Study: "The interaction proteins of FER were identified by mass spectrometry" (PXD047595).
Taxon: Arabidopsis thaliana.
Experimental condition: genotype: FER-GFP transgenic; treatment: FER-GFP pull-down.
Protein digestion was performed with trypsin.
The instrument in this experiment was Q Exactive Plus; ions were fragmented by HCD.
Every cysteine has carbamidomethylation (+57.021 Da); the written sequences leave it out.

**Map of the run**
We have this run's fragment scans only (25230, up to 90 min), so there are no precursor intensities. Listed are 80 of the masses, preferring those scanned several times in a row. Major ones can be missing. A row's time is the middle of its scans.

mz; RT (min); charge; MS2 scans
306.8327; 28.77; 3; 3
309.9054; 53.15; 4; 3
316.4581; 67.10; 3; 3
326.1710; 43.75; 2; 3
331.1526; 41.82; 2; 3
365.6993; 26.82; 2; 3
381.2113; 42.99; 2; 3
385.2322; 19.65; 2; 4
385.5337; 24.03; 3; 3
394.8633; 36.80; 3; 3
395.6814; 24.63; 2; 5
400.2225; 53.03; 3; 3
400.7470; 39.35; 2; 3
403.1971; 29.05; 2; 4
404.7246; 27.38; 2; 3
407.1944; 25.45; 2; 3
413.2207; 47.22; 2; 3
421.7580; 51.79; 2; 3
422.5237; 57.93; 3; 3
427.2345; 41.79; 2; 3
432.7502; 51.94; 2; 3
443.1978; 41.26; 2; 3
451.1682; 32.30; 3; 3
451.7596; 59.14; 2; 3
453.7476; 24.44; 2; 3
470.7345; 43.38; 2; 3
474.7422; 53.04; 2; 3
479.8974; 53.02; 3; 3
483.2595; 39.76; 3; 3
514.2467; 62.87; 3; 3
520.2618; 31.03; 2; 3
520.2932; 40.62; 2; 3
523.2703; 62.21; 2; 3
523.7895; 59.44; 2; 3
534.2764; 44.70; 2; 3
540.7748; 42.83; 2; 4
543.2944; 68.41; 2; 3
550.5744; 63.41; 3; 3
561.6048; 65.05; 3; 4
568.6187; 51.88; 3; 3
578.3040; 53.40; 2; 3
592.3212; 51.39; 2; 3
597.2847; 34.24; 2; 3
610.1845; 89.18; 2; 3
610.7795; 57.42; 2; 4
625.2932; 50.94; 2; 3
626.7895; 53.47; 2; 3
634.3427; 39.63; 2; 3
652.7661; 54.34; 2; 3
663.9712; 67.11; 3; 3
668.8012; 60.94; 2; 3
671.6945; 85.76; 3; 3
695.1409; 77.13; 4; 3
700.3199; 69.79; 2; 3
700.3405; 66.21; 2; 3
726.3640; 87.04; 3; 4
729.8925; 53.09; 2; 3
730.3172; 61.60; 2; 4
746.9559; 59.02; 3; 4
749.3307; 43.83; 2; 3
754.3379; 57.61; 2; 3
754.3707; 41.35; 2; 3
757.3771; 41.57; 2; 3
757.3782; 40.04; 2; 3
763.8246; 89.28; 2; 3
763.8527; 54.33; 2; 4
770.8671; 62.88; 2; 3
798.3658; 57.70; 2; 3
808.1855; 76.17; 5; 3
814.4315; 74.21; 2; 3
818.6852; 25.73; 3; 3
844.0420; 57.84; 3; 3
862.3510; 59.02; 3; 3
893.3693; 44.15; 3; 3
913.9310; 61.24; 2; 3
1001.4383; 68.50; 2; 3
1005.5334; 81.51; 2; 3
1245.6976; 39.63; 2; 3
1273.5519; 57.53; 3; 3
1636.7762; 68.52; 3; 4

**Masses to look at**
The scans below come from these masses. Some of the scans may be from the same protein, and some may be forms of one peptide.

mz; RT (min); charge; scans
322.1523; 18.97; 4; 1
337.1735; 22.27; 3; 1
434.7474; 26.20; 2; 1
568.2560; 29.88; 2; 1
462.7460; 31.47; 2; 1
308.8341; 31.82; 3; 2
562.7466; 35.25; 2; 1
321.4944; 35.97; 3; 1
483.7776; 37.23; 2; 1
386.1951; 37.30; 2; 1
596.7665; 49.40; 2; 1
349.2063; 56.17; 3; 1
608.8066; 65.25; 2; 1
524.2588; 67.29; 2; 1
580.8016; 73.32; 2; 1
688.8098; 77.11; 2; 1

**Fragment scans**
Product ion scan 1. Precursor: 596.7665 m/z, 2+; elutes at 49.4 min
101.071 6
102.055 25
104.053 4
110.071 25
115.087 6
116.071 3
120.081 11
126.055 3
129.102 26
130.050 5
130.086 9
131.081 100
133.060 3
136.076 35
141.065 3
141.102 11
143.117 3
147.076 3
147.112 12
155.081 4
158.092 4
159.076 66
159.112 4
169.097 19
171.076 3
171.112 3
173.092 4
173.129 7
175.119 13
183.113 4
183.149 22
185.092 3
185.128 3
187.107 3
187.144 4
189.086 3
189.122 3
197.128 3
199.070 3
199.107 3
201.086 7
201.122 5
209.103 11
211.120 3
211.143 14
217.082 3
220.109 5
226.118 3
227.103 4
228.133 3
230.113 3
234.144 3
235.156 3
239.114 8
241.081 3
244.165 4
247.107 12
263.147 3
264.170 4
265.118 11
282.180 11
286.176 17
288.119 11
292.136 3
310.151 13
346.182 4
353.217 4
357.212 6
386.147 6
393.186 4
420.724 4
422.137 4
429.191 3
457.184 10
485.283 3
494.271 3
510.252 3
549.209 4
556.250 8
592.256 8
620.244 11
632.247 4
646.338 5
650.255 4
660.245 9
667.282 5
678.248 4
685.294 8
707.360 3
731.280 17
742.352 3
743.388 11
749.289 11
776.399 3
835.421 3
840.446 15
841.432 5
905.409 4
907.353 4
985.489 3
Matched peaks:
mz,ion
102.055,imm E
104.053,imm M
110.071,imm H
131.081,a2
136.076,imm Y
141.065,b2-18
159.076,b2
171.112,y2-18
189.122,y2
282.180,internal APL
286.176,y3
288.119,b3
310.151,internal THA
357.212,y4
386.147,internal M[Oxidation]TH
457.184,internal M[Oxidation]THA
494.271,y5
549.209,internal YM[Oxidation]TH
742.352,y7
905.409,y8
907.353,b8
ID: SAEYM[Oxidation]THAPLG
Certainty: very strong
Alternative assignments: none close
Source protein: Photosystem II CP43 reaction center protein (psbC, P56778)

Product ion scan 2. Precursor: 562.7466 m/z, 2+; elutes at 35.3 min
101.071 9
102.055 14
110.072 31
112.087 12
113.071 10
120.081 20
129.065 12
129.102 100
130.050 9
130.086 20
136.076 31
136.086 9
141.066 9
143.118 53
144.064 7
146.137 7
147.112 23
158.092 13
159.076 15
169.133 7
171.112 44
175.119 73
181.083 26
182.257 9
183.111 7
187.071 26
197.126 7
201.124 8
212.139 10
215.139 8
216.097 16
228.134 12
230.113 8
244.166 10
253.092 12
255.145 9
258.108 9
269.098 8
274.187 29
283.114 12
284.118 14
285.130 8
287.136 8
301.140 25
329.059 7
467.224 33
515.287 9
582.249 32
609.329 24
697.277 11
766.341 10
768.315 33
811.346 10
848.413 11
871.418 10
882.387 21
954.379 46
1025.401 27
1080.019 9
Matched peaks:
mz,ion
102.055,imm E
112.087,imm R-17
136.076,imm Y
143.118,a2
158.092,y1-17
171.112,b2
175.119,y1
228.134,b3
258.108,internal AGE
287.136,y2-17
467.224,y3
582.249,y4
697.277,y5
768.315,y6
954.379,y8
ID: VAGEADDYER
Certainty: very strong
Alternative assignments: none close
Source protein: hypothetical protein (AT9943_LOCUS8860, A0A7G2ECK2)

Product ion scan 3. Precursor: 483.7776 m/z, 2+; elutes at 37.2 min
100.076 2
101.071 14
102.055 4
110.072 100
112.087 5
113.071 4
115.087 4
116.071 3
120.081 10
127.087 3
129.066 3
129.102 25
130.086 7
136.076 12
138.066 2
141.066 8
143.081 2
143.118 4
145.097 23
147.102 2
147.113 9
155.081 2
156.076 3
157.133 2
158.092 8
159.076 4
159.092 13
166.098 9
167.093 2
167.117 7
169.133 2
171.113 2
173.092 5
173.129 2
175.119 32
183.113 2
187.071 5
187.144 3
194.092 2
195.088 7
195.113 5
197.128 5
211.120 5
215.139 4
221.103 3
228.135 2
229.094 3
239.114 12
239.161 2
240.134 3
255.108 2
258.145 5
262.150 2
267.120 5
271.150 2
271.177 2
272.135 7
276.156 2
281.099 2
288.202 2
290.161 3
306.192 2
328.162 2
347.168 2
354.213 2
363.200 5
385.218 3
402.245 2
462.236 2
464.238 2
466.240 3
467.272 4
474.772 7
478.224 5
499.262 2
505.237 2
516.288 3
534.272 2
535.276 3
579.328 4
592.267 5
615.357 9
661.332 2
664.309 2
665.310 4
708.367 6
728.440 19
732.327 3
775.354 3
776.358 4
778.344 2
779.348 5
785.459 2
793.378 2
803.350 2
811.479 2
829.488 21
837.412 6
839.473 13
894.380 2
Matched peaks:
mz,ion
110.072,imm H
112.087,imm R-17
158.092,y1-17
175.119,y1
211.120,a2
221.103,b2-18
239.114,b2
271.177,y2-17
288.202,y2
328.162,internal VNN
385.218,y3-17
402.245,y3
474.772,precursor-18(2+)
499.262,y4-17
516.288,y4
615.357,y5
728.440,y6
811.479,y7-18
829.488,y7
ID: HTLVNNLR
Certainty: very strong
Alternative assignments: none close
Source protein: Putative calcium-transporting ATPase 11, plasma membrane-type (ACA11, Q9M2L4)

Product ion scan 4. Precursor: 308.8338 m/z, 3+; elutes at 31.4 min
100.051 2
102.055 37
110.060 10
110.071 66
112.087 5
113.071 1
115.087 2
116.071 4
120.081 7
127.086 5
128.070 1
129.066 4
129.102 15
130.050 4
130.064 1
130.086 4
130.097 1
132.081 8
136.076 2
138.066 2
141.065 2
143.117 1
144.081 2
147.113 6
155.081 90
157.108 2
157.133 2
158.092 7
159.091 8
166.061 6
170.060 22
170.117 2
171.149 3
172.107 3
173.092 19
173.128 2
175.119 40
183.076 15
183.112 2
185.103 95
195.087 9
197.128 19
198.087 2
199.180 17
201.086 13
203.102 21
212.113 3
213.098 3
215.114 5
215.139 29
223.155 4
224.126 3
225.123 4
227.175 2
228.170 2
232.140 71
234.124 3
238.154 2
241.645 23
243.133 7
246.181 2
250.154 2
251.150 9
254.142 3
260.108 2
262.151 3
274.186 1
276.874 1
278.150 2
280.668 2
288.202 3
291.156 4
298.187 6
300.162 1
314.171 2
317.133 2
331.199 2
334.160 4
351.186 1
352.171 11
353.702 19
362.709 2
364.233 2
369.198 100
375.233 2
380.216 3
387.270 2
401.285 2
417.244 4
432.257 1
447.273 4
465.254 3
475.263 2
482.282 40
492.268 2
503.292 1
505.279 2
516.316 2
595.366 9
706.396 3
Matched peaks:
mz,ion
102.055,a1
110.071,imm H
112.087,imm R-17
157.108,y1-18
158.092,y1-17
173.092,a2
175.119,y1
183.076,b2-18
185.103,y3(2+)
195.087,internal HG
199.180,internal LI-28
201.086,b2
215.114,y2-17
215.139,internal EL-28
223.155,internal IH-28
225.123,internal EL-18
227.175,internal LI
232.140,y2
241.645,y4(2+)
243.133,internal EL
251.150,internal IH
298.187,y5(2+)
314.171,internal AEL
351.186,y3-18
352.171,y3-17
353.702,y6-18(2+)
362.709,y6(2+)
364.233,internal LIH
369.198,y3
465.254,y4-17
482.282,y4
595.366,y5
706.396,y6-18
ID: EAELIHGR
Certainty: very strong
Alternative assignments: none close
Source protein: Chlorophyll a-b binding protein, chloroplastic (AN1_LOCUS1714, A0A654EA44)

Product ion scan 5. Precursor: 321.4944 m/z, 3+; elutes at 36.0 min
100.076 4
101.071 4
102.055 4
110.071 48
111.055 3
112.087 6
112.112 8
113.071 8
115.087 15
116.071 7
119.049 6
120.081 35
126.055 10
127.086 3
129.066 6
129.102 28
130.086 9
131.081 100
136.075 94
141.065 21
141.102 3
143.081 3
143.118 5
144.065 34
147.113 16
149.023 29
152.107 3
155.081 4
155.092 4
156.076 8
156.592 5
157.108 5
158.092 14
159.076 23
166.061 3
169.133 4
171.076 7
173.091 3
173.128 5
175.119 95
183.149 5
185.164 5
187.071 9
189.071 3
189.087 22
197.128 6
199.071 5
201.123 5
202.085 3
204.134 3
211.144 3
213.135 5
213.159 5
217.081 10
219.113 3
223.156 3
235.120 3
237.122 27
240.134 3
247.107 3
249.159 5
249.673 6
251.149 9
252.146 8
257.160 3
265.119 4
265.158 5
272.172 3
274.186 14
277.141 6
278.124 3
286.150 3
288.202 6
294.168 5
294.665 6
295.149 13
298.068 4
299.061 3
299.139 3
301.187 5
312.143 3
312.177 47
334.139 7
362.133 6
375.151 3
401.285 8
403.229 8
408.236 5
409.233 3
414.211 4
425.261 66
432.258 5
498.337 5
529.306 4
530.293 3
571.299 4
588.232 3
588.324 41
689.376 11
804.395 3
Matched peaks:
mz,ion
110.071,imm H
112.087,imm R-17
136.075,imm Y
156.592,y2(2+)
157.108,y1-18
158.092,y1-17
175.119,y1
189.071,b2
213.135,y3(2+)
286.150,y4-17(2+)
294.168,y2-18
294.665,y4(2+)
295.149,y2-17
312.177,y2
375.151,b3
408.236,y3-17
414.211,internal YLH
425.261,y3
571.299,y4-17
588.324,y4
ID: GMWYLHR
Certainty: strong
Alternative assignments: none close
Source protein: Leucine-rich repeat protein kinase family protein (PRK8, Q9C9E4)

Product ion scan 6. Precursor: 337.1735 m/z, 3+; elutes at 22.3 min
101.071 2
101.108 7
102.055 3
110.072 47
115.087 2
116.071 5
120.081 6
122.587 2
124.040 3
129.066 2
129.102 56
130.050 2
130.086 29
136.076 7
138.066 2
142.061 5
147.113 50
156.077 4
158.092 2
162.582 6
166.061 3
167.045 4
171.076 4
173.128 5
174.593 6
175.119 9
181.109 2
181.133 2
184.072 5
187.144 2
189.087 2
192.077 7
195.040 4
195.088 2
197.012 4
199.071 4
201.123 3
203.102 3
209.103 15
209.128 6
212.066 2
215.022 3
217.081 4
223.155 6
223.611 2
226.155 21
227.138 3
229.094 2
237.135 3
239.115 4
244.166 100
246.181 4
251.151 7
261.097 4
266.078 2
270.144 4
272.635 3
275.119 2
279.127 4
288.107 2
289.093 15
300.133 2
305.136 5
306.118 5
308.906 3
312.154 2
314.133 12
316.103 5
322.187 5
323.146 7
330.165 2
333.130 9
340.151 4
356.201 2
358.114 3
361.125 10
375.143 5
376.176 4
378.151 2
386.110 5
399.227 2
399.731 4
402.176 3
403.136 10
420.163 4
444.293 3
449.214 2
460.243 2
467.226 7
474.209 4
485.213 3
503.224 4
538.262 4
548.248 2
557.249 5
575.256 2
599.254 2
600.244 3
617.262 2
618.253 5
Matched peaks:
mz,ion
101.108,imm K
110.072,imm H
122.587,y2(2+)
129.102,y1-18
130.086,y1-17
147.113,y1
212.066,b2-17
226.155,y2-18
227.138,y2-17
229.094,b2
244.166,y2
300.133,b3
312.154,internal ITD-18
314.133,internal TDP
322.187,internal AHI
323.146,internal NAH
330.165,internal ITD
420.163,b4-17
460.243,y4
467.226,internal HITD
ID: NNAHITDPK
Certainty: strong
Alternative assignments: none close
Source protein: NADH dehydrogenase [ubiquinone] 1 alpha subcomplex subunit 6 (At3g12260, Q9LHI0)

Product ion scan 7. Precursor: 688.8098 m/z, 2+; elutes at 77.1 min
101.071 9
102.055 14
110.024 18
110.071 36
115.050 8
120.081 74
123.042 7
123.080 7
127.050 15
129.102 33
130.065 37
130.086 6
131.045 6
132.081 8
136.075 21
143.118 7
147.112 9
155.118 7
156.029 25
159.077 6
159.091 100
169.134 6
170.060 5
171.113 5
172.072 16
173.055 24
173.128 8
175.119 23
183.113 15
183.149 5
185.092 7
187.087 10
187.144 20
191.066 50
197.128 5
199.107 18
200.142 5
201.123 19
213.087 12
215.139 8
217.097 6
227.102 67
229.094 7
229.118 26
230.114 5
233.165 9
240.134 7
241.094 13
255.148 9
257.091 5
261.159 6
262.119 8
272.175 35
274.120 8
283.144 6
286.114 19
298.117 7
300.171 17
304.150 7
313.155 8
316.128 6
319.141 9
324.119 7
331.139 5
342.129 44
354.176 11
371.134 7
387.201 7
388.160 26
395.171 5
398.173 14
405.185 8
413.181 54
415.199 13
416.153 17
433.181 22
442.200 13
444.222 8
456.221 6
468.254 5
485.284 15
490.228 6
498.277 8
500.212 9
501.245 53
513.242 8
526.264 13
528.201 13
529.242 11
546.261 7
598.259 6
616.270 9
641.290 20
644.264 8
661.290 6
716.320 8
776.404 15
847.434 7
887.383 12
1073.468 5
Matched peaks:
mz,ion
102.055,imm E
115.050,b2
120.081,imm F
159.091,imm W
172.072,b3
173.055,y2-18
191.066,y2
229.094,internal GGN
286.114,b4
304.150,y3
319.141,internal GNF
324.119,internal DPE-18
342.129,internal DPE
395.171,internal PEW-18
405.185,a5
413.181,internal PEW
415.199,internal WLD
416.153,b5-17
433.181,b5
490.228,y4
526.264,internal PEWL
529.242,b6-17
546.261,b6
641.290,internal PEWLD
644.264,b7-17
661.290,b7
716.320,y6
887.383,b9
1073.468,b10
ID: GGGNFLDPEWLDG
Certainty: very strong
Alternative assignments: none close
Source protein: Chlorophyll a-b binding protein, chloroplastic (AN1_LOCUS1714, A0A654EA44)

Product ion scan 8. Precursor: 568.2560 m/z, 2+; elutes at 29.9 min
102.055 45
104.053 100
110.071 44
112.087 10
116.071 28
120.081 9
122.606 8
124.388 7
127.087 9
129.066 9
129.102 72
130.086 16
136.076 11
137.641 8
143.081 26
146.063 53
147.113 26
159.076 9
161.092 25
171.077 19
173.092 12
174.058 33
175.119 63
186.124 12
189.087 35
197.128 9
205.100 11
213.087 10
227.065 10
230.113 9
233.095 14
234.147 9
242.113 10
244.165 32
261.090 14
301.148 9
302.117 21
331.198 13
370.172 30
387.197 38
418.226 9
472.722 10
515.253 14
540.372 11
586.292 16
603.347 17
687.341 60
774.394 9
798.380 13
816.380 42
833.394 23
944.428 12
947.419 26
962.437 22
Matched peaks:
mz,ion
102.055,imm E
104.053,imm M
112.087,imm R-17
161.092,a2
171.077,b2-18
173.092,internal TA
175.119,y1
189.087,b2
205.100,internal TM-28
213.087,internal PD
233.095,internal TM
261.090,internal ME
301.148,internal TAQ
302.117,b3-18
370.172,y3-17
387.197,y3
515.253,y4
586.292,y5
687.341,y6
798.380,y7-18
816.380,y7
947.419,y8
ID: STMETAQPDR
Certainty: very strong
Alternative assignments: none close
Source protein: Gamma-glutamyl peptidase 3 (GGP3, Q9M0A5)

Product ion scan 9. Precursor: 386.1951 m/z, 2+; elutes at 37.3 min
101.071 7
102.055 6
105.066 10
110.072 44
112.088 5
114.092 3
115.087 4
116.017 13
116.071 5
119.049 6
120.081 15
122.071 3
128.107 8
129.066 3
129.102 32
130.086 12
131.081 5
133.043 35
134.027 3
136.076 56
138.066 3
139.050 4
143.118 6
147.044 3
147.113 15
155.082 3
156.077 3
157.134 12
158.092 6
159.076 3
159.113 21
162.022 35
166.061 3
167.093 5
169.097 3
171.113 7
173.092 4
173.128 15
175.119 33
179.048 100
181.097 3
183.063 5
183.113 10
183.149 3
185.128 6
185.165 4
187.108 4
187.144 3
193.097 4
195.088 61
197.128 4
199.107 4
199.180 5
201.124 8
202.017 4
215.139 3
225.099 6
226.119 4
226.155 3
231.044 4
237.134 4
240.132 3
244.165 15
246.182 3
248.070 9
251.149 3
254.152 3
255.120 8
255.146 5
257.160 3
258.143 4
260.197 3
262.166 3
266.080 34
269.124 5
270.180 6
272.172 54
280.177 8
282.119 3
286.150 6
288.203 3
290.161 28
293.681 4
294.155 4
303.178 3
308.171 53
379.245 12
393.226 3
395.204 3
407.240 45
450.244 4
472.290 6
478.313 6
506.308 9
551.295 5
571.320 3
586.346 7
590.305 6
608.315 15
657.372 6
Matched peaks:
mz,ion
110.072,imm H
133.043,imm C(cam)
167.093,a2
179.048,y1
195.088,b2
248.070,y2-18
266.080,y2
270.180,internal GIV
280.177,a3
290.161,b3-18
308.171,b3
379.245,a4
407.240,b4
478.313,a5
506.308,b5
ID: HGIVVSC
Certainty: strong
Alternative assignments: none close
Source protein: Subtilisin-like protease SBT1.4 (SBT1.4, Q9LVJ1)

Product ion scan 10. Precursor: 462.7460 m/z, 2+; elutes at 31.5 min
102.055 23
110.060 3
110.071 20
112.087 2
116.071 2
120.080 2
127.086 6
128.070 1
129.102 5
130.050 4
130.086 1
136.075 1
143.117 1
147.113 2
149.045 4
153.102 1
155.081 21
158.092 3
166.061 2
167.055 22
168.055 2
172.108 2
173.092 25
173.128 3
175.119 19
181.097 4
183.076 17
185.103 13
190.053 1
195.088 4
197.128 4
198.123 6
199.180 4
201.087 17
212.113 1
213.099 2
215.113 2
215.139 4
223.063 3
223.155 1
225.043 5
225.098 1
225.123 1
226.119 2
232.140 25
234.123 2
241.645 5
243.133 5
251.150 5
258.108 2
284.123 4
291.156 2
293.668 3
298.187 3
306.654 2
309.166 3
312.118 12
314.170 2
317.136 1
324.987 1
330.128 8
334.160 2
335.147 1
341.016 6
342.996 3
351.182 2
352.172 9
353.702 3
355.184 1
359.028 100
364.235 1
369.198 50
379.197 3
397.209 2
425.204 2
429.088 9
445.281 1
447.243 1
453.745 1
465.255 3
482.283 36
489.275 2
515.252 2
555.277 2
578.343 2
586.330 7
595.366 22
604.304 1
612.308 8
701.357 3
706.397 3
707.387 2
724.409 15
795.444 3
Same neutral mass as scan 4, in a different charge state and at about the same time. Shared peaks include that scan's b2, y1, y2, y3, y4, y4(2+), y5 and y5(2+).
Matched peaks:
mz,ion
102.055,a1
110.071,imm H
112.087,imm R-17
158.092,y1-17
173.092,a2
175.119,y1
183.076,b2-18
195.088,internal HG
201.087,b2
215.113,y2-17
215.139,internal EL-28
223.155,internal IH-28
225.123,internal EL-18
232.140,y2
241.645,y4(2+)
243.133,internal EL
251.150,internal IH
298.187,y5(2+)
312.118,b3-18
314.170,internal AEL
330.128,b3
352.172,y3-17
353.702,y6-18(2+)
364.235,internal LIH
369.198,y3
425.204,b4-18
453.745,precursor-18(2+)
465.255,y4-17
482.283,y4
578.343,y5-17
595.366,y5
706.397,y6-18
707.387,y6-17
724.409,y6
795.444,y7
ID: EAELIHGR
Certainty: strong
Alternative assignments: none close
Source protein: Chlorophyll a-b binding protein, chloroplastic (AN1_LOCUS1714, A0A654EA44)

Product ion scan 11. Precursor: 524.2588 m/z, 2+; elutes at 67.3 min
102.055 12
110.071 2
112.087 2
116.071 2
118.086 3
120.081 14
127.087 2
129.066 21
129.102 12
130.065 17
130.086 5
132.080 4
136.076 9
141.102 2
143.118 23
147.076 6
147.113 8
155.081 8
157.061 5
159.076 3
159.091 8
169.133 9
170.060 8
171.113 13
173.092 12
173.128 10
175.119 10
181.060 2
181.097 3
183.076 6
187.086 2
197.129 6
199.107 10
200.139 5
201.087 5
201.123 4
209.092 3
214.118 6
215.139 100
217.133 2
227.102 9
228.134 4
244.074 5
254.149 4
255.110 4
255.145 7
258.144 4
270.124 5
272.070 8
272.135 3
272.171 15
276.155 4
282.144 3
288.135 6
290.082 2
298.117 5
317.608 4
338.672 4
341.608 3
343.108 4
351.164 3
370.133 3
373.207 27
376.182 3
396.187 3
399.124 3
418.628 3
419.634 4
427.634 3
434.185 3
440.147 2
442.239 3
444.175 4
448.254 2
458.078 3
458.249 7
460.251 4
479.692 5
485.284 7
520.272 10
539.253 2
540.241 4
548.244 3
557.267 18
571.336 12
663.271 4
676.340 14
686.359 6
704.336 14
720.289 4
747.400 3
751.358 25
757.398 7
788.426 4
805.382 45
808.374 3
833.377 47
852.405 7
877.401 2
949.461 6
Matched peaks:
mz,ion
102.055,imm E
112.087,imm R-17
118.086,y1
120.081,imm F
143.118,a2
171.113,b2
197.129,y2-18
215.139,y2
258.144,a3
442.239,b4
539.253,b5-18
540.241,b5-17
548.244,internal RDFE
557.267,b5
676.340,a6
704.336,b6
805.382,a7
833.377,b7
877.401,y7
ID: GIDRDFEPV
Certainty: very strong
Alternative assignments: none close
Source protein: Photosystem II CP43 reaction center protein (psbC, P56778)

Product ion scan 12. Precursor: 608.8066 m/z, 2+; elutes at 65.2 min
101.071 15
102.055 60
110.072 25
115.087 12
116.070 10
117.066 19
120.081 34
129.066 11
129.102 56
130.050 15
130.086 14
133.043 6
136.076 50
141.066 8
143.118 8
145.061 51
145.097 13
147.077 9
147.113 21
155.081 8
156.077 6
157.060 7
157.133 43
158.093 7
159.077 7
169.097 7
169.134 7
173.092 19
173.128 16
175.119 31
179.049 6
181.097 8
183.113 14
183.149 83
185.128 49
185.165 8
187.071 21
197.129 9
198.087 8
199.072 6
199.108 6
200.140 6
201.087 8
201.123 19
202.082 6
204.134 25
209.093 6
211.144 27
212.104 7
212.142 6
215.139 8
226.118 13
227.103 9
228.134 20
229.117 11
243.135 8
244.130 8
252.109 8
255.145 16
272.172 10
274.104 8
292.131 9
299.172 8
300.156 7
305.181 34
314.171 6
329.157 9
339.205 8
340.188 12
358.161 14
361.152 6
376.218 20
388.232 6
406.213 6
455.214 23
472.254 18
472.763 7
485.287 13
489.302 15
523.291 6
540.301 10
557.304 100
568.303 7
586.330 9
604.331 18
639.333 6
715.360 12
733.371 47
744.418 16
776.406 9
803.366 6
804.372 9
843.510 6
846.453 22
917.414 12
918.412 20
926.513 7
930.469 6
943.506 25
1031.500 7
Matched peaks:
mz,ion
102.055,imm E
117.066,a2
129.102,y1-18
130.086,y1-17
145.061,b2
147.113,y1
204.134,y2
274.104,b3
300.156,internal DLA
305.181,y3
340.188,internal EPI
358.161,internal IED
376.218,y4
455.214,internal PIED
472.254,y9(2+)
489.302,y5
604.331,y6
639.333,internal PIEDLA
715.360,y7-18
733.371,y7
846.453,y8
943.506,y9
ID: SGEPIEDLATGK
Certainty: very strong
Alternative assignments: none close
Source protein: Subtilisin-like protease SBT1.4 (SBT1.4, Q9LVJ1)

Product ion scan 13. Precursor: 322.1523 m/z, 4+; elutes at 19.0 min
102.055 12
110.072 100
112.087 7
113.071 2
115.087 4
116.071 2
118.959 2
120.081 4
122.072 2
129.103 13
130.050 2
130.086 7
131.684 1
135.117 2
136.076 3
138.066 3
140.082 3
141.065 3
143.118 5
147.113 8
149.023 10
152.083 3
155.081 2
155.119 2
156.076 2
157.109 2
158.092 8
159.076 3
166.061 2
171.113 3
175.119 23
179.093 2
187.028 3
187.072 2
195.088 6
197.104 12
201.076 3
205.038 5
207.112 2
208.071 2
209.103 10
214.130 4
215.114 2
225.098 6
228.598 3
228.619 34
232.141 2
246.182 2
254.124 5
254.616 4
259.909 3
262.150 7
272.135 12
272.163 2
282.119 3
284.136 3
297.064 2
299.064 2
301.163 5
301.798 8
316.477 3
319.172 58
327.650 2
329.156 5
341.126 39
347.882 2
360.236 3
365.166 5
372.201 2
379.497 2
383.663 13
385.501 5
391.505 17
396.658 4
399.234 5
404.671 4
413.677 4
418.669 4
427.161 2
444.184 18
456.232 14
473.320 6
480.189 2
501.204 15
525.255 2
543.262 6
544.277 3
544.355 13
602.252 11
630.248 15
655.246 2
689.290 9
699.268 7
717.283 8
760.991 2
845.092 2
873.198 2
Matched peaks:
mz,ion
102.055,imm E
110.072,imm H
112.087,imm R-17
143.118,a2
157.109,y1-18
158.092,y1-17
159.076,internal GE-28
171.113,b2
175.119,y1
187.072,internal GE
195.088,internal HG
197.104,internal SH-28
214.130,internal GR
225.098,internal SH
228.619,y4(2+)
262.150,y2
272.135,y5(2+)
282.119,y8(3+)
301.163,y3-18
319.172,y3
327.650,y6-18(2+)
329.156,internal GRD
365.166,y7(2+)
391.505,y11(3+)
413.677,y8-18(2+)
444.184,internal GRDD
456.232,y4
480.189,y9(2+)
525.255,y5-18
543.262,y5
ID: LGRDDGESHGSR
Certainty: very strong
Alternative assignments: none close
Source protein: Glycine-rich RNA-binding protein RZ1C (RZ1C, Q8RWN5)

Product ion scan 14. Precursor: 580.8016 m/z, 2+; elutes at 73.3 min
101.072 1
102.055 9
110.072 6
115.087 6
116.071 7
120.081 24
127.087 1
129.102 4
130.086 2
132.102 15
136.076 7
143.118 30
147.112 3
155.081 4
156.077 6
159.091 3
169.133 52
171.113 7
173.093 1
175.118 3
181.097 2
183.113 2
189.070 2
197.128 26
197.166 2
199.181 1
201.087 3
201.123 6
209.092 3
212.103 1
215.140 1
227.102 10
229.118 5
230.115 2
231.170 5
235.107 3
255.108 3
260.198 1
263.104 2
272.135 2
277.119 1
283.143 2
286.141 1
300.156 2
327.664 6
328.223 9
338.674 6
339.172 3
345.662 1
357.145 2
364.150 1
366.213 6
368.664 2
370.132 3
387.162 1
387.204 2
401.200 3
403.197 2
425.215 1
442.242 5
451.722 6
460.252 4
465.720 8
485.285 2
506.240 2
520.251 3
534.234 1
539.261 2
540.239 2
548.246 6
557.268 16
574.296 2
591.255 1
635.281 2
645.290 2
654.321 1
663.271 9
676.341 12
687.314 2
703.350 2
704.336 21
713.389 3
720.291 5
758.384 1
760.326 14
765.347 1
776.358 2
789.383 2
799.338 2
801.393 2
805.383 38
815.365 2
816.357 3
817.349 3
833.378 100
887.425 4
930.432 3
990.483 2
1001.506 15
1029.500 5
Against scan 11, this peptide measures about 113.09 Da heavier. Recurring here: that scan's b2, b4, b5, b6 and b7. Shifted by that mass: scan 11's y1 to 231.170 (y2 here), y2 to 328.223 (y3 here), y7 to 990.483 (y8 here).
Matched peaks:
mz,ion
102.055,imm E
120.081,imm F
132.102,y1
143.118,a2
169.133,internal PV-28
171.113,b2
197.128,internal PV
201.123,internal ID-28
209.092,internal EP-18
227.102,internal EP
229.118,internal ID
231.170,y2
235.107,internal DF-28
263.104,internal DF
272.135,internal DR
277.119,internal FE
286.141,b3
328.223,y3
387.162,internal DRD
425.215,b4-17
442.242,b4
465.720,b8(2+)
534.234,internal DRDF
539.261,b5-18
540.239,b5-17
548.246,internal RDFE
557.268,b5
676.341,a6
687.314,b6-17
704.336,b6
805.383,a7
815.365,b7-18
816.357,b7-17
833.378,b7
930.432,b8
990.483,y8
1001.506,a9
1029.500,b9
ID: GIDRDFEPVL
Certainty: very strong
Alternative assignments: none close
Source protein: Photosystem II CP43 reaction center protein (psbC, P56778)

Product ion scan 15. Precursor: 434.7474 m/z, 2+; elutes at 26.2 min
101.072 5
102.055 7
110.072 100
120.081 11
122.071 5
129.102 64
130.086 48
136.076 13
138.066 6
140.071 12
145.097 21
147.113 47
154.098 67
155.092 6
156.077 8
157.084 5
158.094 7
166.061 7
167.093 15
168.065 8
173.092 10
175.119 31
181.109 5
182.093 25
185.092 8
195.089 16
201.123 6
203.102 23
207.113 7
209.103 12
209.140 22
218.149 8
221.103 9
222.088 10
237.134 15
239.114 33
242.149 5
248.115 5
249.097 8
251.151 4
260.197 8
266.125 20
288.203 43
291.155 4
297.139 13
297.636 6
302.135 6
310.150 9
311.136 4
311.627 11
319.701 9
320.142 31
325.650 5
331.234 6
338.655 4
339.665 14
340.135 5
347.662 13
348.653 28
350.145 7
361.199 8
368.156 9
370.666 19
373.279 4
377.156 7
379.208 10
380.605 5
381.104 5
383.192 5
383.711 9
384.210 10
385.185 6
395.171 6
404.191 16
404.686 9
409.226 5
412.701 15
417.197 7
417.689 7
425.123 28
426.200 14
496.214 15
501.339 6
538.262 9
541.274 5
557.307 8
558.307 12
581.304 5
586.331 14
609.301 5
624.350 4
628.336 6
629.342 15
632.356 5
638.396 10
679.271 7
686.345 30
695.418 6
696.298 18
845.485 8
Matched peaks:
mz,ion
101.072,imm Q
102.055,imm E
110.072,imm H
129.102,y1-18
130.086,y1-17
147.113,y1
203.102,a2
260.197,y2
319.701,y5(2+)
350.145,b3-18
368.156,b3
373.279,y3
379.208,internal HQL
496.214,b4
501.339,y4
581.304,a5
609.301,b5
638.396,y5
ID: TEHQLLK
Certainty: very strong
Alternative assignments: none close
Source protein: Small ribosomal subunit protein uS4c (rps4, P56799)

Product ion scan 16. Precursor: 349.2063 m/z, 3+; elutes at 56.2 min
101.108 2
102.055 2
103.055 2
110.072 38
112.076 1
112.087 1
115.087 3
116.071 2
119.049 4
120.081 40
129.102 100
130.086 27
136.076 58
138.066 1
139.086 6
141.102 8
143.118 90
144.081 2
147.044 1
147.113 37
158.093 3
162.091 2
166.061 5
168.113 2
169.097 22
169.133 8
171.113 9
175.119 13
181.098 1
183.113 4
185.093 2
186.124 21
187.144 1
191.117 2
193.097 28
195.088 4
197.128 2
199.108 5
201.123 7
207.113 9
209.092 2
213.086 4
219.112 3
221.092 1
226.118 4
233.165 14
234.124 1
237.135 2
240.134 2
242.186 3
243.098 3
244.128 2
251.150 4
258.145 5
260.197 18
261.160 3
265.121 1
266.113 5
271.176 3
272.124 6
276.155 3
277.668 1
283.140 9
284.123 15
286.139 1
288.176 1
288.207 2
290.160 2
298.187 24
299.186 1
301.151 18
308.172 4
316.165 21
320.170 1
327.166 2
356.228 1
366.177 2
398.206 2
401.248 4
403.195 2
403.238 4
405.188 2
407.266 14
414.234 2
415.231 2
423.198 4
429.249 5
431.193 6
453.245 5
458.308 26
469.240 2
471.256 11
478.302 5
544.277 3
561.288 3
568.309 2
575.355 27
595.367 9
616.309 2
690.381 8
Matched peaks:
mz,ion
101.108,imm K
120.081,imm F
129.102,y1-18
130.086,y1-17
143.118,a2
147.113,y1
171.113,b2
242.186,y2-18
260.197,y2
284.123,internal DPA
301.151,internal GKD
316.165,internal PAF
356.228,b4
398.206,internal GKDP
407.266,y3
414.234,internal LGKD
429.249,y8-18(2+)
431.193,internal DPAF
453.245,b5-18
471.256,b5
478.302,y4
568.309,b6
575.355,y5
690.381,y6
ID: GLGKDPAFLK
Certainty: very strong
Alternative assignments: none close
Source protein: Chlorophyll a-b binding protein, chloroplastic (AN1_LOCUS1714, A0A654EA44)

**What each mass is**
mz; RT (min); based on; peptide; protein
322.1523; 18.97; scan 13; LGRDDGESHGSR; RZ1C
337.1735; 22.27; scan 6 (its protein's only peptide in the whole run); NNAHITDPK; At3g12260 (rests on one peptide)
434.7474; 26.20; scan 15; TEHQLLK; rps4
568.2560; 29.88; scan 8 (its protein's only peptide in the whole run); STMETAQPDR; GGP3 (rests on one peptide)
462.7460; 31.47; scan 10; EAELIHGR; Chlorophyll a-b binding protein, chloroplastic (A0A654EA44)
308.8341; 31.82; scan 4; EAELIHGR; Chlorophyll a-b binding protein, chloroplastic (A0A654EA44)
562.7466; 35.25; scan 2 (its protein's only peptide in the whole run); VAGEADDYER; hypothetical protein (A0A7G2ECK2) (rests on one peptide)
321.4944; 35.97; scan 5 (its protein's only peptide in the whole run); GMWYLHR; PRK8 (rests on one peptide)
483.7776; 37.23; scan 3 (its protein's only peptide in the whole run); HTLVNNLR; ACA11 (rests on one peptide)
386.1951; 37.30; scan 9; HGIVVSC; SBT1.4
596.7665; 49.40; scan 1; SAEYM[Oxidation]THAPLG; psbC
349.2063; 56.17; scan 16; GLGKDPAFLK; Chlorophyll a-b binding protein, chloroplastic (A0A654EA44)
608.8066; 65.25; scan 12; SGEPIEDLATGK; SBT1.4
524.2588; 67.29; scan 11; GIDRDFEPV; psbC
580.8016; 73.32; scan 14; GIDRDFEPVL; psbC
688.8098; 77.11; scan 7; GGGNFLDPEWLDG; Chlorophyll a-b binding protein, chloroplastic (A0A654EA44)

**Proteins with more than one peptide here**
- Scans 1, 11 and 14: 3 peptides of Photosystem II CP43 reaction center protein (psbC, P56778). These scans cover residues 392-402 and 458-467 of its 473 residues.
- Scans 4, 7, 10 and 16: 3 peptides of Chlorophyll a-b binding protein, chloroplastic (AN1_LOCUS1714, A0A654EA44). These scans cover residues 63-75, 87-96 and 100-107 of its 258 residues.
- Scans 9 and 12: 2 peptides of Subtilisin-like protease SBT1.4 (SBT1.4, Q9LVJ1). These scans cover residues 311-317 and 585-596 of its 777 residues.